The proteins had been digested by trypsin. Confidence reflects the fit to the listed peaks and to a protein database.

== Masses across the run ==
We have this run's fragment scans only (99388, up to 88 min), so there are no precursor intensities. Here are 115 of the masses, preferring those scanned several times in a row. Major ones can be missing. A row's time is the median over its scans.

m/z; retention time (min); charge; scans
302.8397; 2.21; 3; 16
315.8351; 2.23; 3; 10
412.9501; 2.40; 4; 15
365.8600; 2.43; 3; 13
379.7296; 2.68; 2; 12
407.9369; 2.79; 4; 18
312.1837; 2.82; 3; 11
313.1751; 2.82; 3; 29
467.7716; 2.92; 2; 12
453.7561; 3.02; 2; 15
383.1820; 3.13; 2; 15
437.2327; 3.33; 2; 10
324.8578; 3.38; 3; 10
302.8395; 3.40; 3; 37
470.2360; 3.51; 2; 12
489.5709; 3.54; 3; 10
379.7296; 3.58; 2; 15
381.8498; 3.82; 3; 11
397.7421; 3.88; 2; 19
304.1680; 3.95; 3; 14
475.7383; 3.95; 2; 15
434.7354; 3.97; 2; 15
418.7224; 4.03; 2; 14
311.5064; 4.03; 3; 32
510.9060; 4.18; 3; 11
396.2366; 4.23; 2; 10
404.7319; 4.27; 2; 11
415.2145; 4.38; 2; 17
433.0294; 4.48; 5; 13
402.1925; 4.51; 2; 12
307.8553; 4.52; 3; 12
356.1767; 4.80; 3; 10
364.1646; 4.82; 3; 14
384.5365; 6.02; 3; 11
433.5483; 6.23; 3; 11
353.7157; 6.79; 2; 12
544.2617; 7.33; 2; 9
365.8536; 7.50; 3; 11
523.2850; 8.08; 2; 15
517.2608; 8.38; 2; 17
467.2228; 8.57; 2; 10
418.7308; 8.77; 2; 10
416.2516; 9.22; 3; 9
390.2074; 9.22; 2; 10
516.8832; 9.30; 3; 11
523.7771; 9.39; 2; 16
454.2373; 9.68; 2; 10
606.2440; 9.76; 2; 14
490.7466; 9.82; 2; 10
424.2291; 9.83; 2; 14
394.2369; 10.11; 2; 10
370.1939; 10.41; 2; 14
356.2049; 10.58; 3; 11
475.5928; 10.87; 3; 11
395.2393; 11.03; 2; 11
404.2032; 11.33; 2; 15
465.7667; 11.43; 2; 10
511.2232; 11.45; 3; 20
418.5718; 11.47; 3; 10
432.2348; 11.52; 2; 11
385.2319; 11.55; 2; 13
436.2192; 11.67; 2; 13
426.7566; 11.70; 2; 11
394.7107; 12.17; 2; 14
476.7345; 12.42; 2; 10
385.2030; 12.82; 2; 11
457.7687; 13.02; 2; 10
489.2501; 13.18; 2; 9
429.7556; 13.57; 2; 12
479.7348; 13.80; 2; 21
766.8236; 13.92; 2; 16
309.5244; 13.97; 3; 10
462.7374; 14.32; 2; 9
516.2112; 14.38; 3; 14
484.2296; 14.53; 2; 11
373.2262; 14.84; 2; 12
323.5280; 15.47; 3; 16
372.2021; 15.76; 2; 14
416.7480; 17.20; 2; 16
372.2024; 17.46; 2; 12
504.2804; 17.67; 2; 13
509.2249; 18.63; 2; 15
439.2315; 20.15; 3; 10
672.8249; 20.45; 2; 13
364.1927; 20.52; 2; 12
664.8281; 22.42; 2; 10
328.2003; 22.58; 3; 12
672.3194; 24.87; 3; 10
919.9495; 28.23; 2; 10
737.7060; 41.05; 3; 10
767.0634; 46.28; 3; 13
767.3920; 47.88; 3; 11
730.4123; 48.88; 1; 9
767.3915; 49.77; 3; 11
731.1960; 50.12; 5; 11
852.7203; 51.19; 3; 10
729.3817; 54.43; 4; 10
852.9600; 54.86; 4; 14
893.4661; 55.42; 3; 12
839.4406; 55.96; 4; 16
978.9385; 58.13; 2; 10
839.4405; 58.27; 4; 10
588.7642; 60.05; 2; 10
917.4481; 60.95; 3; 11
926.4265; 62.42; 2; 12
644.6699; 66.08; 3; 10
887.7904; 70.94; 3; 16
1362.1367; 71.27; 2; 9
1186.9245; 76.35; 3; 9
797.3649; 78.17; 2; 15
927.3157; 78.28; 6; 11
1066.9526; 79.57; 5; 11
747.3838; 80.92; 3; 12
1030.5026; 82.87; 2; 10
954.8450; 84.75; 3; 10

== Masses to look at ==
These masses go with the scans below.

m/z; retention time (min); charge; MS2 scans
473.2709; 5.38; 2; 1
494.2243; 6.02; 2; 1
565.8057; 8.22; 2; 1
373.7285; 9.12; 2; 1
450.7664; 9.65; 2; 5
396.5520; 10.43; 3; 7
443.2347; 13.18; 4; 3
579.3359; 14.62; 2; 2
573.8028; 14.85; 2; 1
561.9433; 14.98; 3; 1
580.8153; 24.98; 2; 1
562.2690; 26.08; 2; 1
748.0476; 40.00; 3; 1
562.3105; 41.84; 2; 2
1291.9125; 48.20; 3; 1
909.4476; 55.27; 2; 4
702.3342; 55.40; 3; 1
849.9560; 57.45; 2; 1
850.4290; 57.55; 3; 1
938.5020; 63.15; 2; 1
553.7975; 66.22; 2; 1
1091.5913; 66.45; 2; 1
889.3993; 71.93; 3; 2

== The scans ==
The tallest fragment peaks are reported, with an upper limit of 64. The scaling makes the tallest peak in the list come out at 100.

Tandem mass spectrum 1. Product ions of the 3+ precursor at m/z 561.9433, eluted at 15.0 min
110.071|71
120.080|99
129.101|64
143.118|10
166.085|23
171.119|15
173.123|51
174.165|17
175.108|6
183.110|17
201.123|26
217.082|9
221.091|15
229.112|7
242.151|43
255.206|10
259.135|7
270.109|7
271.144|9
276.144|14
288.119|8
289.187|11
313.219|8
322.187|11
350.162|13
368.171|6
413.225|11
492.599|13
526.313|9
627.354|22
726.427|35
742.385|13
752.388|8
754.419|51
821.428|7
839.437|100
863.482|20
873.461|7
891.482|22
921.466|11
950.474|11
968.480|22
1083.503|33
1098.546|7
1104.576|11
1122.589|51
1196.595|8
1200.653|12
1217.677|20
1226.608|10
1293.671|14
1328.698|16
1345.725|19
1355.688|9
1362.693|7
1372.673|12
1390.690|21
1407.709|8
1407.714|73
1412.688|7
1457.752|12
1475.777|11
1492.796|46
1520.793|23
Fragment annotation: y3 (413.225); y4 (526.313); y5 (627.354); y6 (742.385); y7 (839.437); y8 (968.480); y9 (1083.503); y10 (1196.595); y12 (1412.688); b2 (201.123); y2-NH3 (259.135); y7-H2O (821.428); y8-H2O (950.474); b2-H2O (183.110); int ATD-H2O (270.109); int ATD (288.119); imm H (110.071)
Suggested sequence: VTATDLDEPDTLHTR [99%]

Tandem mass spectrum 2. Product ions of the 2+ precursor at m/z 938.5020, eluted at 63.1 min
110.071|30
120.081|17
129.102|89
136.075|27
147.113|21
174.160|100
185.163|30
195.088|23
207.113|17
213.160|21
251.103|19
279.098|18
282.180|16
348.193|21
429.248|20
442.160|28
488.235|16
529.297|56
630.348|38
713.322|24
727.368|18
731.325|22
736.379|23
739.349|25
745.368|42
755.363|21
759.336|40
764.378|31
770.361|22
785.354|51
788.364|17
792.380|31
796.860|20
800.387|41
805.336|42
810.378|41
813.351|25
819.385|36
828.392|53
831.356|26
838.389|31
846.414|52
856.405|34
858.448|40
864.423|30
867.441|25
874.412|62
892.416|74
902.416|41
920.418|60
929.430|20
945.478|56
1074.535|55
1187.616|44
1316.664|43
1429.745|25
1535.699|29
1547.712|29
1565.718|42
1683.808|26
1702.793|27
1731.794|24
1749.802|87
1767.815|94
Fragment annotation: y1 (147.113); y5 (529.297); y6 (630.348); y7 (745.368); y8 (858.448); y9 (945.478); y10 (1074.535); y11 (1187.616); y12 (1316.664); y13 (1429.745); b2 (213.160); y1-H2O (129.102); y7-H2O (727.368); b3-H2O (282.180); b4-H2O (429.248); a2 (185.163); int SFI (348.193); imm F (120.081)
Suggested sequence: LVSFIELESIDTPADVK [99%]

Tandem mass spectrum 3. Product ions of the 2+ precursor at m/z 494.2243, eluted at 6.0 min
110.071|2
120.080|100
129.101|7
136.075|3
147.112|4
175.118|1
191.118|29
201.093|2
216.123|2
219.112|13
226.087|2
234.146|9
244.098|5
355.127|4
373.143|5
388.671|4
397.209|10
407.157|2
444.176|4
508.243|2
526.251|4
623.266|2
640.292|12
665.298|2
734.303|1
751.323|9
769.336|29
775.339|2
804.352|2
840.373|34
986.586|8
Fragment annotation: y1 (147.112); y2 (234.146); y3 (397.209); y4 (526.251); y5 (640.292); y6 (769.336); y7 (840.373); b2 (219.112); y1-H2O (129.101); y4-H2O (508.243); y5-NH3 (623.266); y6-H2O (751.323); a2 (191.118); int NEY (407.157); int AENE (444.176); imm F (120.080); imm Y (136.075)
Suggested sequence: FAENEYSK [99%]

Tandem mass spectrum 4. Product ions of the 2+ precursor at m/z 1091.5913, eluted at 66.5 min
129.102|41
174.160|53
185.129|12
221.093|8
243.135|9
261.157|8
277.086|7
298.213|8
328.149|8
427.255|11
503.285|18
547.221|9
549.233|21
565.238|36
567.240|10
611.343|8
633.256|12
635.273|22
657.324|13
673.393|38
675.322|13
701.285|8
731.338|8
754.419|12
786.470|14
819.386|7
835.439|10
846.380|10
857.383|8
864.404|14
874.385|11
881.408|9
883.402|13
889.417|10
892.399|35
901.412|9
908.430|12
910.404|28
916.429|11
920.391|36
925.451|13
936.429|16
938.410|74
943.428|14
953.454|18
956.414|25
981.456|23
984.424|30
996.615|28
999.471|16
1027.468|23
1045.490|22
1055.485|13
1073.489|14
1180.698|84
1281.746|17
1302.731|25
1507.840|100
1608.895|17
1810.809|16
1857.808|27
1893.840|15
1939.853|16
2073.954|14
Fragment annotation: y2 (261.157); y4 (503.285); y6 (673.393); y7 (786.470); y9 (996.615); y11 (1180.698); y12 (1281.746); y14 (1507.840); y14++ (754.419); y15 (1608.895); b2 (185.129); b3 (298.213); b4 (427.255); y1-H2O (129.102); b6-CH4SO (611.343); b6-H2O (657.324); int TPE (328.149)
Suggested sequence: AILEM(ox)TPETPSPLIGILENK [99%]

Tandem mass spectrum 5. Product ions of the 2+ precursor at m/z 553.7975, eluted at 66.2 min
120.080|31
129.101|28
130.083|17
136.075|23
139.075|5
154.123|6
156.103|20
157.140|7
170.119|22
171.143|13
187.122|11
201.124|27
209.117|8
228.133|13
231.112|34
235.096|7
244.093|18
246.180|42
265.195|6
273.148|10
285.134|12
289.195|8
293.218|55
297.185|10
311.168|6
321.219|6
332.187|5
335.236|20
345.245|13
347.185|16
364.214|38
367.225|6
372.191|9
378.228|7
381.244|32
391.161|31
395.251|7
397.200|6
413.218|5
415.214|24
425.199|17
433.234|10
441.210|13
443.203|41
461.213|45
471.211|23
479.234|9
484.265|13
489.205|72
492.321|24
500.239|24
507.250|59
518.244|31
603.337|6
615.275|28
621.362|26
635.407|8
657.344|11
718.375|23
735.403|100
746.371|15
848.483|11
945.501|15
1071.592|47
Fragment annotation: y2 (246.180); y3 (345.245); y4 (492.321); y5 (621.362); y6 (735.403); y7 (848.483); b3 (372.191); b5 (615.275); y1-H2O (129.101); y6-NH3 (718.375); a2 (231.112); int NEF (391.161); imm F (120.080)
Suggested sequence: (pyro)-QFINEFVVK [99%]

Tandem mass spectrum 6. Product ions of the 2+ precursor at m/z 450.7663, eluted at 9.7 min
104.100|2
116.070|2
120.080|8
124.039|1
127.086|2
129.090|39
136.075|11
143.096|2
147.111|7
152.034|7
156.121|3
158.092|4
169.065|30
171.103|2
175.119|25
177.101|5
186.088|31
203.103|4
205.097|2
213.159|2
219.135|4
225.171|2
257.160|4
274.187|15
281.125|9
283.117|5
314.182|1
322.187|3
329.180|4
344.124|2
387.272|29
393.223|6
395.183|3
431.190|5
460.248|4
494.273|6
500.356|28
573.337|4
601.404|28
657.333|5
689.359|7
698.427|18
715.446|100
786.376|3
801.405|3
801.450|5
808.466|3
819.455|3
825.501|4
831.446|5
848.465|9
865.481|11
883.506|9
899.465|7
Fragment annotation: y1 (175.119); y2 (274.187); y3 (387.272); y4 (500.356); y5 (601.404); y6 (715.446); b2 (186.088); y2-NH3 (257.160); y6-NH3 (698.427); y7-H2O (825.501); a2 (158.092); int IV (213.159); int NTL (329.180)
Suggested sequence: GQNTLIVR [99%]

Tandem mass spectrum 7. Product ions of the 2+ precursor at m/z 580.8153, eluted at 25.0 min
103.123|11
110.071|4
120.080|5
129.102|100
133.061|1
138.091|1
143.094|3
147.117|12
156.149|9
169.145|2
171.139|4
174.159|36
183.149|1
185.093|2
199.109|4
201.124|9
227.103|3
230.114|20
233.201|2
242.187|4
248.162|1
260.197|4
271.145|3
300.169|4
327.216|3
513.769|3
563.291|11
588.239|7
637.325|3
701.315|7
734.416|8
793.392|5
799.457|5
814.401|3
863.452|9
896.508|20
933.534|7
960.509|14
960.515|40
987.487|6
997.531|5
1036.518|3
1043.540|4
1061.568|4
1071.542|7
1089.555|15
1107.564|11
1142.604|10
Fragment annotation: y2 (260.197); y6 (734.416); y7 (863.452); y8 (960.509); y9 (1061.568); b2 (201.124); y1-H2O (129.102); y2-H2O (242.187); y7-CH4SO (799.457); y8-CH4SO (896.508); y9-H2O (1043.540)
Suggested sequence: VTPEDM(ox)VLLK [90%]

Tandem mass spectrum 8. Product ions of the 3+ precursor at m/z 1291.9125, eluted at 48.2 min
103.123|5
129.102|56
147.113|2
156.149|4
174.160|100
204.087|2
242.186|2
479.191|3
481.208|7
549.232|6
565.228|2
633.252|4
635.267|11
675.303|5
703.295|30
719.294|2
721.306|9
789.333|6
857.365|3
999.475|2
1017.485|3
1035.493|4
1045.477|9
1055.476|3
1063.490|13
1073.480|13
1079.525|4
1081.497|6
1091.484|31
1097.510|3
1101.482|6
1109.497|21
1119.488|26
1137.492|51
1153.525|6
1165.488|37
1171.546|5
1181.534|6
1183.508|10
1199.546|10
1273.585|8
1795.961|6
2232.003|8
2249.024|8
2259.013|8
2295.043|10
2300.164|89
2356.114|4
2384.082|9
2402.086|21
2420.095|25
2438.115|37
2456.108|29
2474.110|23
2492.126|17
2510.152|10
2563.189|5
Fragment annotation: -
Suggested sequence: no confident match

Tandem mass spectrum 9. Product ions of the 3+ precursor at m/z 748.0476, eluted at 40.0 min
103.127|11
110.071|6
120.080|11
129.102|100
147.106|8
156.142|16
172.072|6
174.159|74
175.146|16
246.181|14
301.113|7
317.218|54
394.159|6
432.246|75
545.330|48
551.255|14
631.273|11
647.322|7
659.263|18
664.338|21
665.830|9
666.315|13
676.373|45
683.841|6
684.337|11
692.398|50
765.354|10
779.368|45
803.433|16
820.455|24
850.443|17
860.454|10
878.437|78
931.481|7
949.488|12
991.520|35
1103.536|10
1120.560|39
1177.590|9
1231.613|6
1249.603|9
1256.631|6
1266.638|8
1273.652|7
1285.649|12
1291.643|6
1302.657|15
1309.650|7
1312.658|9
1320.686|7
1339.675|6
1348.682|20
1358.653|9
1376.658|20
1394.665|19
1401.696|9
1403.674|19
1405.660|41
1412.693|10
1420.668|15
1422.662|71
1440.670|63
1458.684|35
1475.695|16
Fragment annotation: -
Suggested sequence: unassigned

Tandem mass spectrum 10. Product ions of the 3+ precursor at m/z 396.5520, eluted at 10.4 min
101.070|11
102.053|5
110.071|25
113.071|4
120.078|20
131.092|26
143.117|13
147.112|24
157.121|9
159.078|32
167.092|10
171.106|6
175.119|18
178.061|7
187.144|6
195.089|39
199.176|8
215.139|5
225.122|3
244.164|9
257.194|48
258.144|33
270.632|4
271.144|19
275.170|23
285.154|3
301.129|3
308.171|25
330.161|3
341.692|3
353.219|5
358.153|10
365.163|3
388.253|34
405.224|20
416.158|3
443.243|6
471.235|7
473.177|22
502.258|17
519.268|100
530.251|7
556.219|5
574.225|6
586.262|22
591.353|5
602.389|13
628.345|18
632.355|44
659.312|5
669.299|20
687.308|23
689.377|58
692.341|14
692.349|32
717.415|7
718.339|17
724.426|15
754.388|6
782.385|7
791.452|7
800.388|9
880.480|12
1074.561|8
Fragment annotation: y1 (147.112); y2 (275.170); y3 (388.253); y5 (602.389); y6 (717.415); y7 (880.480); y9 (1074.561); b3 (308.171); b4 (471.235); b5 (586.262); b6 (687.308); b7 (800.388); y2-NH3 (258.144); b6-H2O (669.299); b7-H2O (782.385); a2 (143.117); a4 (443.243); a6 (659.312); int GHY (358.153); int HYD (416.158); int GHYD (473.177); imm Q (101.070); imm H (110.071)
Suggested sequence: LGHYDTLIQK [99%]

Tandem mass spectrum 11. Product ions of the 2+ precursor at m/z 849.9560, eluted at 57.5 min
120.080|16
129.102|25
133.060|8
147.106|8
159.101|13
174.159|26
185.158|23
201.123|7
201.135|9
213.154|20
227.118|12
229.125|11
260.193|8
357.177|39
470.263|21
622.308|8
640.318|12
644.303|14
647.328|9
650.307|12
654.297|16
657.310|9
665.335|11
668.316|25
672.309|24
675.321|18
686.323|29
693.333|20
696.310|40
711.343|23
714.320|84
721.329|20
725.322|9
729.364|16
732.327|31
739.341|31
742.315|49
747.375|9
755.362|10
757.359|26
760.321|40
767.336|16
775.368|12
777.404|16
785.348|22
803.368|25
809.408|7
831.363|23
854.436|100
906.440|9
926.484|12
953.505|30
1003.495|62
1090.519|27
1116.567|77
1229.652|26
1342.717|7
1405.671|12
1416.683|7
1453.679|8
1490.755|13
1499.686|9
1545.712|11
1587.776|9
Fragment annotation: y6 (644.303); y8 (854.436); y9 (953.505); y10 (1116.567); y11 (1229.652); b3 (357.177); b4 (470.263); a2 (201.123)
Suggested sequence: LDQLIYVPLPDEAGR [90%]

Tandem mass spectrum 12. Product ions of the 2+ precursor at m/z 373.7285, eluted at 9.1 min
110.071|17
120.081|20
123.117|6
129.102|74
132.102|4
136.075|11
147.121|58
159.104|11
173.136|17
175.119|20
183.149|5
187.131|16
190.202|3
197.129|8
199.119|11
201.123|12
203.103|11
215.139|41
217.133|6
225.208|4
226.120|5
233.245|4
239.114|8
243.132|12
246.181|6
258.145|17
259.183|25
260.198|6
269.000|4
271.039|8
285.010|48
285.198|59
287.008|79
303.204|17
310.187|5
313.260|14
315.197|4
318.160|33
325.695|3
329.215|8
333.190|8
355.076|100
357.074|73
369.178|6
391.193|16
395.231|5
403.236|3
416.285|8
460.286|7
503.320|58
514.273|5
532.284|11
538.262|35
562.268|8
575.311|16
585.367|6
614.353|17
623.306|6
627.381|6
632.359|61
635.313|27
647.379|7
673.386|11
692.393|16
Fragment annotation: y2 (246.181); y3 (303.204); y4 (416.285); y5 (503.320); y6 (632.359); b2 (243.132); y1-H2O (129.102); y6-H2O (614.353); a2 (215.139)
Suggested sequence: LESLGVK via the M+1 peak [99%]

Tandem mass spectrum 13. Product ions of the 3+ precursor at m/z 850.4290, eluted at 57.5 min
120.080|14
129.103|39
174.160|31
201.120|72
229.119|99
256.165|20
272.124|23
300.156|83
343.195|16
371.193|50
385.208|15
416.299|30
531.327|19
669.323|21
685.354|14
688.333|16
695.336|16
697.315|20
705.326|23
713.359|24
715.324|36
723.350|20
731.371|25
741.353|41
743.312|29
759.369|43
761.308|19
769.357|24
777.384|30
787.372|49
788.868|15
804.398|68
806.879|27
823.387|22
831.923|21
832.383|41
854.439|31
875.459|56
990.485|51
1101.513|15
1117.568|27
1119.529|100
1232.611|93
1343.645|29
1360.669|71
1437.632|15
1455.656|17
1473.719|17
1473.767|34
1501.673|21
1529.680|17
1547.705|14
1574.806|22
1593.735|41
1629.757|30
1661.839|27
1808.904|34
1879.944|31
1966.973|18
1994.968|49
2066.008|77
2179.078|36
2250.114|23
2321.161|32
Fragment annotation: y3 (416.299); y4 (531.327); y8 (875.459); y9 (990.485); y10 (1119.529); y11 (1232.611); y12 (1360.669); y13 (1473.767); y14 (1574.806); y15 (1661.839); y16 (1808.904); y17 (1879.944); y18 (1994.968); y19 (2066.008); y20 (2179.078); y21 (2250.114); y22 (2321.161); b2 (229.119); b3 (300.156); b4 (371.193); y1-H2O (129.103); y10-H2O (1101.513); y12-NH3 (1343.645); a4 (343.195); int AAL (256.165); int EAA (272.124); int EAAL (385.208); imm F (120.080)
Suggested sequence: VEAALADAFSTLQIEDASADDLRK [99%]

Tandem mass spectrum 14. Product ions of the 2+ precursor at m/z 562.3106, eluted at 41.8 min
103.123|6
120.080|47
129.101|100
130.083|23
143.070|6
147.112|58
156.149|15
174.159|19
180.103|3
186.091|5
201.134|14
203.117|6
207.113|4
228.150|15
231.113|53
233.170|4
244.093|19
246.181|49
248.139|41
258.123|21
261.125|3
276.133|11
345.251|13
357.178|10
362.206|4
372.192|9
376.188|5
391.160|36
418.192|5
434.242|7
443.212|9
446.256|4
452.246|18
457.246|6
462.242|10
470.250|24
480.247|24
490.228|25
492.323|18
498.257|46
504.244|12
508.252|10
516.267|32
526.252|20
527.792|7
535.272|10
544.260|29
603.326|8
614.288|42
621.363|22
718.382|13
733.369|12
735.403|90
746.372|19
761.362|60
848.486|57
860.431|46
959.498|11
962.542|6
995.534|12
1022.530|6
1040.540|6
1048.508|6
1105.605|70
Relative to scan 5, the neutral mass is about 17.03 Da heavier. Recurring here: scan 5's y2, y3, y4, y5, y6 and y7.
Fragment annotation: y1 (147.112); y2 (246.181); y3 (345.251); y4 (492.323); y5 (621.363); y6 (735.403); y7 (848.486); b2 (276.133); y1-H2O (129.101); y6-NH3 (718.382); b2-H2O (258.123); b3-NH3 (372.192); b5-H2O (614.288); b6-H2O (761.362); b7-H2O (860.431); b8-H2O (959.498); a2 (248.139); int NE (244.093); int INE (357.178); int EFV (376.188); int NEF (391.160); int NEFV (490.228); int FINE (504.244); imm F (120.080)
Suggested sequence: QFINEFVVK [99%]

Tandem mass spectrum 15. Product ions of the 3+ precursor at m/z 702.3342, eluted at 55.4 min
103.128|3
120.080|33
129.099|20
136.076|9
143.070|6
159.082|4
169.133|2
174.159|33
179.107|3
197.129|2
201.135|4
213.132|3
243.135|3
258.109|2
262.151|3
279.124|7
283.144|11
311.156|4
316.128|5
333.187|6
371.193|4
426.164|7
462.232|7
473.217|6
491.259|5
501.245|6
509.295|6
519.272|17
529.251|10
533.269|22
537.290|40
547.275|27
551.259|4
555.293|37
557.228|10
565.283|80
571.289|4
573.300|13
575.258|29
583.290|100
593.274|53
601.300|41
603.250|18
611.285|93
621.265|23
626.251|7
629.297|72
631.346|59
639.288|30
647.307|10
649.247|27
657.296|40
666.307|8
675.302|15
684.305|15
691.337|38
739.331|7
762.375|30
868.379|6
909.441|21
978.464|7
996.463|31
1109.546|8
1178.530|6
Fragment annotation: y2 (262.151); y3 (333.187); y4 (462.232); y5 (533.269); y7 (691.337); y8 (762.375); y9 (909.441); y10 (996.463); y11 (1109.546); b3 (426.164); b5 (626.251); b6 (739.331); b7 (868.379); y10-H2O (978.464); b10-H2O (1178.530); a2 (283.144); int LEQ (371.193); imm F (120.080); imm Y (136.076)
Suggested sequence: FYDAELEQLSFASAAEASR [99%]

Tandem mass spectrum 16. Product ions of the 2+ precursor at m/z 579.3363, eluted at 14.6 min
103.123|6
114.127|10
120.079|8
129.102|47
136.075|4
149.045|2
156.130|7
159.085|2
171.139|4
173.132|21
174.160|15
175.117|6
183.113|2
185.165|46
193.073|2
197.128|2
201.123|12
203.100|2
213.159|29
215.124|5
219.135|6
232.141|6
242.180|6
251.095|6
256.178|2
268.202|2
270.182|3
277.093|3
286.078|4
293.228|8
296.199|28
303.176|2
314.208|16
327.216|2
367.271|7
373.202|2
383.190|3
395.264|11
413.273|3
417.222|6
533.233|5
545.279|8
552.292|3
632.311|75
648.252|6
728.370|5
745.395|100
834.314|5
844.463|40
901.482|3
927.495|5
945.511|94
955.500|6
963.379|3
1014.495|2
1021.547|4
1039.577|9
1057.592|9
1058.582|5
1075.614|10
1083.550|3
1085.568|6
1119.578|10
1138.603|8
Fragment annotation: y1 (175.117); y2 (303.176); y3 (417.222); y4 (545.279); y5 (632.311); y6 (745.395); y6++ (373.202); y7 (844.463); y8 (945.511); y9 (1058.582); b2 (213.159); b3 (314.208); b4 (413.273); y6-NH3 (728.370); y8-H2O (927.495); b3-H2O (296.199); b4-H2O (395.264); a2 (185.165); int TV-H2O (183.113); int TV (201.123)
Suggested sequence: VLTVISQNQR [99%]

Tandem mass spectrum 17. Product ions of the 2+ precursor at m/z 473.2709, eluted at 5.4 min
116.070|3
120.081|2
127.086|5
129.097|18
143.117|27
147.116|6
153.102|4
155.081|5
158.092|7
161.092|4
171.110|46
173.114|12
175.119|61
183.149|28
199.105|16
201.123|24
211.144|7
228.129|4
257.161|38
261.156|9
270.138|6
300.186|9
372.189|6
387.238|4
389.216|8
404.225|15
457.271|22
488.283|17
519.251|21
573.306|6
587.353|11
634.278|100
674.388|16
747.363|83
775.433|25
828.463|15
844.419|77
Fragment annotation: y2 (261.156); y3 (389.216); y4 (488.283); y5 (587.353); y6 (674.388); y7 (775.433); b2 (171.110); y3-NH3 (372.189); y8-H2O (828.463); b2-H2O (153.102); a2 (143.117)
Suggested sequence: VATSVVQNK [99%]

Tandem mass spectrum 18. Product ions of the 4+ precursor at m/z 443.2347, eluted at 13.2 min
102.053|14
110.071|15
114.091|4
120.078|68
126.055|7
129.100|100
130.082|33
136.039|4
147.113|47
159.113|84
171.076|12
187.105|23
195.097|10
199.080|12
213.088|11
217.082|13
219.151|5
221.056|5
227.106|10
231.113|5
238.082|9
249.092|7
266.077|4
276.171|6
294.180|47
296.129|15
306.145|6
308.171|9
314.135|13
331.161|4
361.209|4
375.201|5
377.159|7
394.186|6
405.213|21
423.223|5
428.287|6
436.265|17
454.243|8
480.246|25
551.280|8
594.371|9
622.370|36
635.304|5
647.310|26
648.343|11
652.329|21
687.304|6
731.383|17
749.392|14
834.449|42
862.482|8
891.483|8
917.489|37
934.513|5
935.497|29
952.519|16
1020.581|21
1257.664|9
Fragment annotation: y1 (147.113); y2 (294.180); y3 (423.223); y4 (480.246); b2 (187.105); b4 (428.287); b6 (622.370); b8 (834.449); b9 (935.497); y2-H2O (276.171); y3-H2O (405.213); b9-H2O (917.489); a2 (159.113); a6 (594.371); int PD (213.088); int DT (217.082); int LGH (308.171); int PDT (314.135); int KLGH (436.265); imm H (110.071); imm F (120.078)
Suggested sequence: SVKLGHPDTLNQGEFK [99%]

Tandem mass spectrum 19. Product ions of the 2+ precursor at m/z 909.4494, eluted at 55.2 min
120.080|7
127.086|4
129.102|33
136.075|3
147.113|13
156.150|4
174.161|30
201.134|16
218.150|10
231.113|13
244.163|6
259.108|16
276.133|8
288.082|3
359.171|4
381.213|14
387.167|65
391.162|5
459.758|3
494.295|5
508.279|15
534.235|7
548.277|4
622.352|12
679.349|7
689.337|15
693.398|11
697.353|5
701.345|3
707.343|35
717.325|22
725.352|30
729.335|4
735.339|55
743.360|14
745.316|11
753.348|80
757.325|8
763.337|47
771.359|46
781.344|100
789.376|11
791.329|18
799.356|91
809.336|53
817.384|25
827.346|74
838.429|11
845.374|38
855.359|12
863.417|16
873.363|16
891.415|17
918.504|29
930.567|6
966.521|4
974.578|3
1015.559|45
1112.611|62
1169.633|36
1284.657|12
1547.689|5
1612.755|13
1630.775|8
Fragment annotation: y1 (147.113); y2 (218.150); y3 (381.213); y4 (494.295); y6 (622.352); y7 (693.398); y9 (918.504); y9++ (459.758); y10 (1015.559); y10++ (508.279); y11 (1112.611); y12 (1169.633); y13 (1284.657); b2 (259.108); b3 (387.167); b4 (534.235); y1-H2O (129.102); a2 (231.113); a3 (359.171); int QFD (391.162); imm F (120.080); imm Y (136.075)
Suggested sequence: (pyro)-QFQFDGPPPQAGAIYAK [99%]

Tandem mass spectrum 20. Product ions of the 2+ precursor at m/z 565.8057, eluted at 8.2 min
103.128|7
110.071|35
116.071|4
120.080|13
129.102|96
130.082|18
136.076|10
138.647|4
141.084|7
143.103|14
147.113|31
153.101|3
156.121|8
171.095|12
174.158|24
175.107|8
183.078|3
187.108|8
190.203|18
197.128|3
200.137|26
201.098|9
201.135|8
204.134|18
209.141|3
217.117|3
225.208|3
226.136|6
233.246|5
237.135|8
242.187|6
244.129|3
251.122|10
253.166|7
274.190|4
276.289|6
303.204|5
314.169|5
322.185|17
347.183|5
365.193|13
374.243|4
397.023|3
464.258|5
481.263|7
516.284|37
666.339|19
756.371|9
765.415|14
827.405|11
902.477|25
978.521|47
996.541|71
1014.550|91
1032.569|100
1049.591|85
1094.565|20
Fragment annotation: y1 (147.113); y2 (204.134); y3 (303.204); y4 (374.243); y6 (666.339); y7 (765.415); y8 (902.477); b3 (365.193); b4 (464.258); b5++ (314.169); b6 (756.371); b7 (827.405); y1-H2O (129.102); y2-NH3 (187.108); b3-H2O (347.183); a2 (200.137); imm H (110.071); imm Y (136.076)
Suggested sequence: NIHVYEAVGK via the M+1 peak [99%]

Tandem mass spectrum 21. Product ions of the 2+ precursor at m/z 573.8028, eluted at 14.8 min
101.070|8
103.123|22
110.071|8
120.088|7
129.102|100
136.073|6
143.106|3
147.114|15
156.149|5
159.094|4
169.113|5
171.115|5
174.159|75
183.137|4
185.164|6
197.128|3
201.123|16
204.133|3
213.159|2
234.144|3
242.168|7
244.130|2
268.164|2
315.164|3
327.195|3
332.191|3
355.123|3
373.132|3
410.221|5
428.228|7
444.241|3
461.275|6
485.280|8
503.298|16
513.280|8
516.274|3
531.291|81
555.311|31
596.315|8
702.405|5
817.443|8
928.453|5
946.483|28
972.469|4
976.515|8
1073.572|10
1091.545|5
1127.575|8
Fragment annotation: y1 (147.114); y2 (234.144); y4 (461.275); y6 (702.405); y7 (817.443); y8 (946.483); b2 (201.123); y1-H2O (129.102); y4-NH3 (444.241); imm Q (101.070)
Suggested sequence: TVEDQINLSK [90%]

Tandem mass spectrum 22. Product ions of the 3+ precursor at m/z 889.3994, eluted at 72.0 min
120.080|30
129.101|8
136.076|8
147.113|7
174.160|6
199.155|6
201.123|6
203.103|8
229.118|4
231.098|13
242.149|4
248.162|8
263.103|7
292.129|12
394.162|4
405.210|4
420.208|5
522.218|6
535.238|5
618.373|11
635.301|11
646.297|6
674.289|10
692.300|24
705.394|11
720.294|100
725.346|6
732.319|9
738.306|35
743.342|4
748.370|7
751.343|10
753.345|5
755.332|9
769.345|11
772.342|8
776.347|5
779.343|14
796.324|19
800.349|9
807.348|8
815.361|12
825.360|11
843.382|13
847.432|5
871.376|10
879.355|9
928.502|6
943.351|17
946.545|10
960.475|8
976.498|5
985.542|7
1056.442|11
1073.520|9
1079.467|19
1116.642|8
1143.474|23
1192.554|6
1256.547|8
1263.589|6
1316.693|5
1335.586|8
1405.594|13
Fragment annotation: y1 (147.113); y2 (248.162); y4 (420.208); y5 (535.238); y7 (796.324); y8 (943.351); y9 (1056.442); y10 (1143.474); y11 (1256.547); b2 (231.098); b3 (394.162); b4 (522.218); b5 (635.301); b8 (976.498); b11 (1263.589); y1-H2O (129.101); y7-CH4SO (732.319); y8-CH4SO (879.355); y10-CH4SO (1079.467); y11-CH4SO (1192.554); y14-H2O++ (779.343); b9-H2O (1073.520); a2 (203.103); int YQL (405.210); imm F (120.080); imm Y (136.076)
Suggested sequence: TEYQLLDIDDGFLSLM(ox)NM(ox)DGDTK [99%]

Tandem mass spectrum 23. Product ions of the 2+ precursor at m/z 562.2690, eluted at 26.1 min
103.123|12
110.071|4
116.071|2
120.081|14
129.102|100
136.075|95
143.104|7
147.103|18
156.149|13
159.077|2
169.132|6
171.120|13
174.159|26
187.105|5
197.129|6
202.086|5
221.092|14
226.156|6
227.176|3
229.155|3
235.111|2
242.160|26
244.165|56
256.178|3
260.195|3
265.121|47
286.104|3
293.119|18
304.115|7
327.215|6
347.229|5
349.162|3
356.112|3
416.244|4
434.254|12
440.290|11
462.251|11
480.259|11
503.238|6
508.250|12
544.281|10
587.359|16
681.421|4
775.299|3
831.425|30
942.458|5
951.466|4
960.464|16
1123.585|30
Fragment annotation: y2 (244.165); y4 (440.290); y5 (587.359); y7 (831.425); y8 (960.464); b2 (293.119); y1-H2O (129.102); y2-H2O (226.156); y8-H2O (942.458); a2 (265.121); int PV-CO (169.132); int PV (197.129); imm F (120.081); imm Y (136.075)
Suggested sequence: YEEDFPVPK [98%]

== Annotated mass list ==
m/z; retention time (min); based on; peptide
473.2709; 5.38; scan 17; VATSVVQNK
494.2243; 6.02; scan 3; FAENEYSK
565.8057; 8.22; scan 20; NIHVYEAVGK via the M+1 peak
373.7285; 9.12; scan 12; LESLGVK via the M+1 peak
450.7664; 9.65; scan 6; GQNTLIVR
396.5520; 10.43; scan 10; LGHYDTLIQK
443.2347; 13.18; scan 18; SVKLGHPDTLNQGEFK
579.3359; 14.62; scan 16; VLTVISQNQR
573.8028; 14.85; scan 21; TVEDQINLSK
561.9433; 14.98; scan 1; VTATDLDEPDTLHTR
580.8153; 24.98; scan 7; VTPEDM(ox)VLLK
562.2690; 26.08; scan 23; YEEDFPVPK
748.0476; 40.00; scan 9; unlabelled
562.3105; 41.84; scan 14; QFINEFVVK
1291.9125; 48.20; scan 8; unlabelled
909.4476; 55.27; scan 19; (pyro)-QFQFDGPPPQAGAIYAK
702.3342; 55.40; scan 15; FYDAELEQLSFASAAEASR
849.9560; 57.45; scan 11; LDQLIYVPLPDEAGR
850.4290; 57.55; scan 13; VEAALADAFSTLQIEDASADDLRK
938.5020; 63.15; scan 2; LVSFIELESIDTPADVK
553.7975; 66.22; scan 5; (pyro)-QFINEFVVK
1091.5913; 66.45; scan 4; AILEM(ox)TPETPSPLIGILENK
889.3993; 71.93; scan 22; TEYQLLDIDDGFLSLM(ox)NM(ox)DGDTK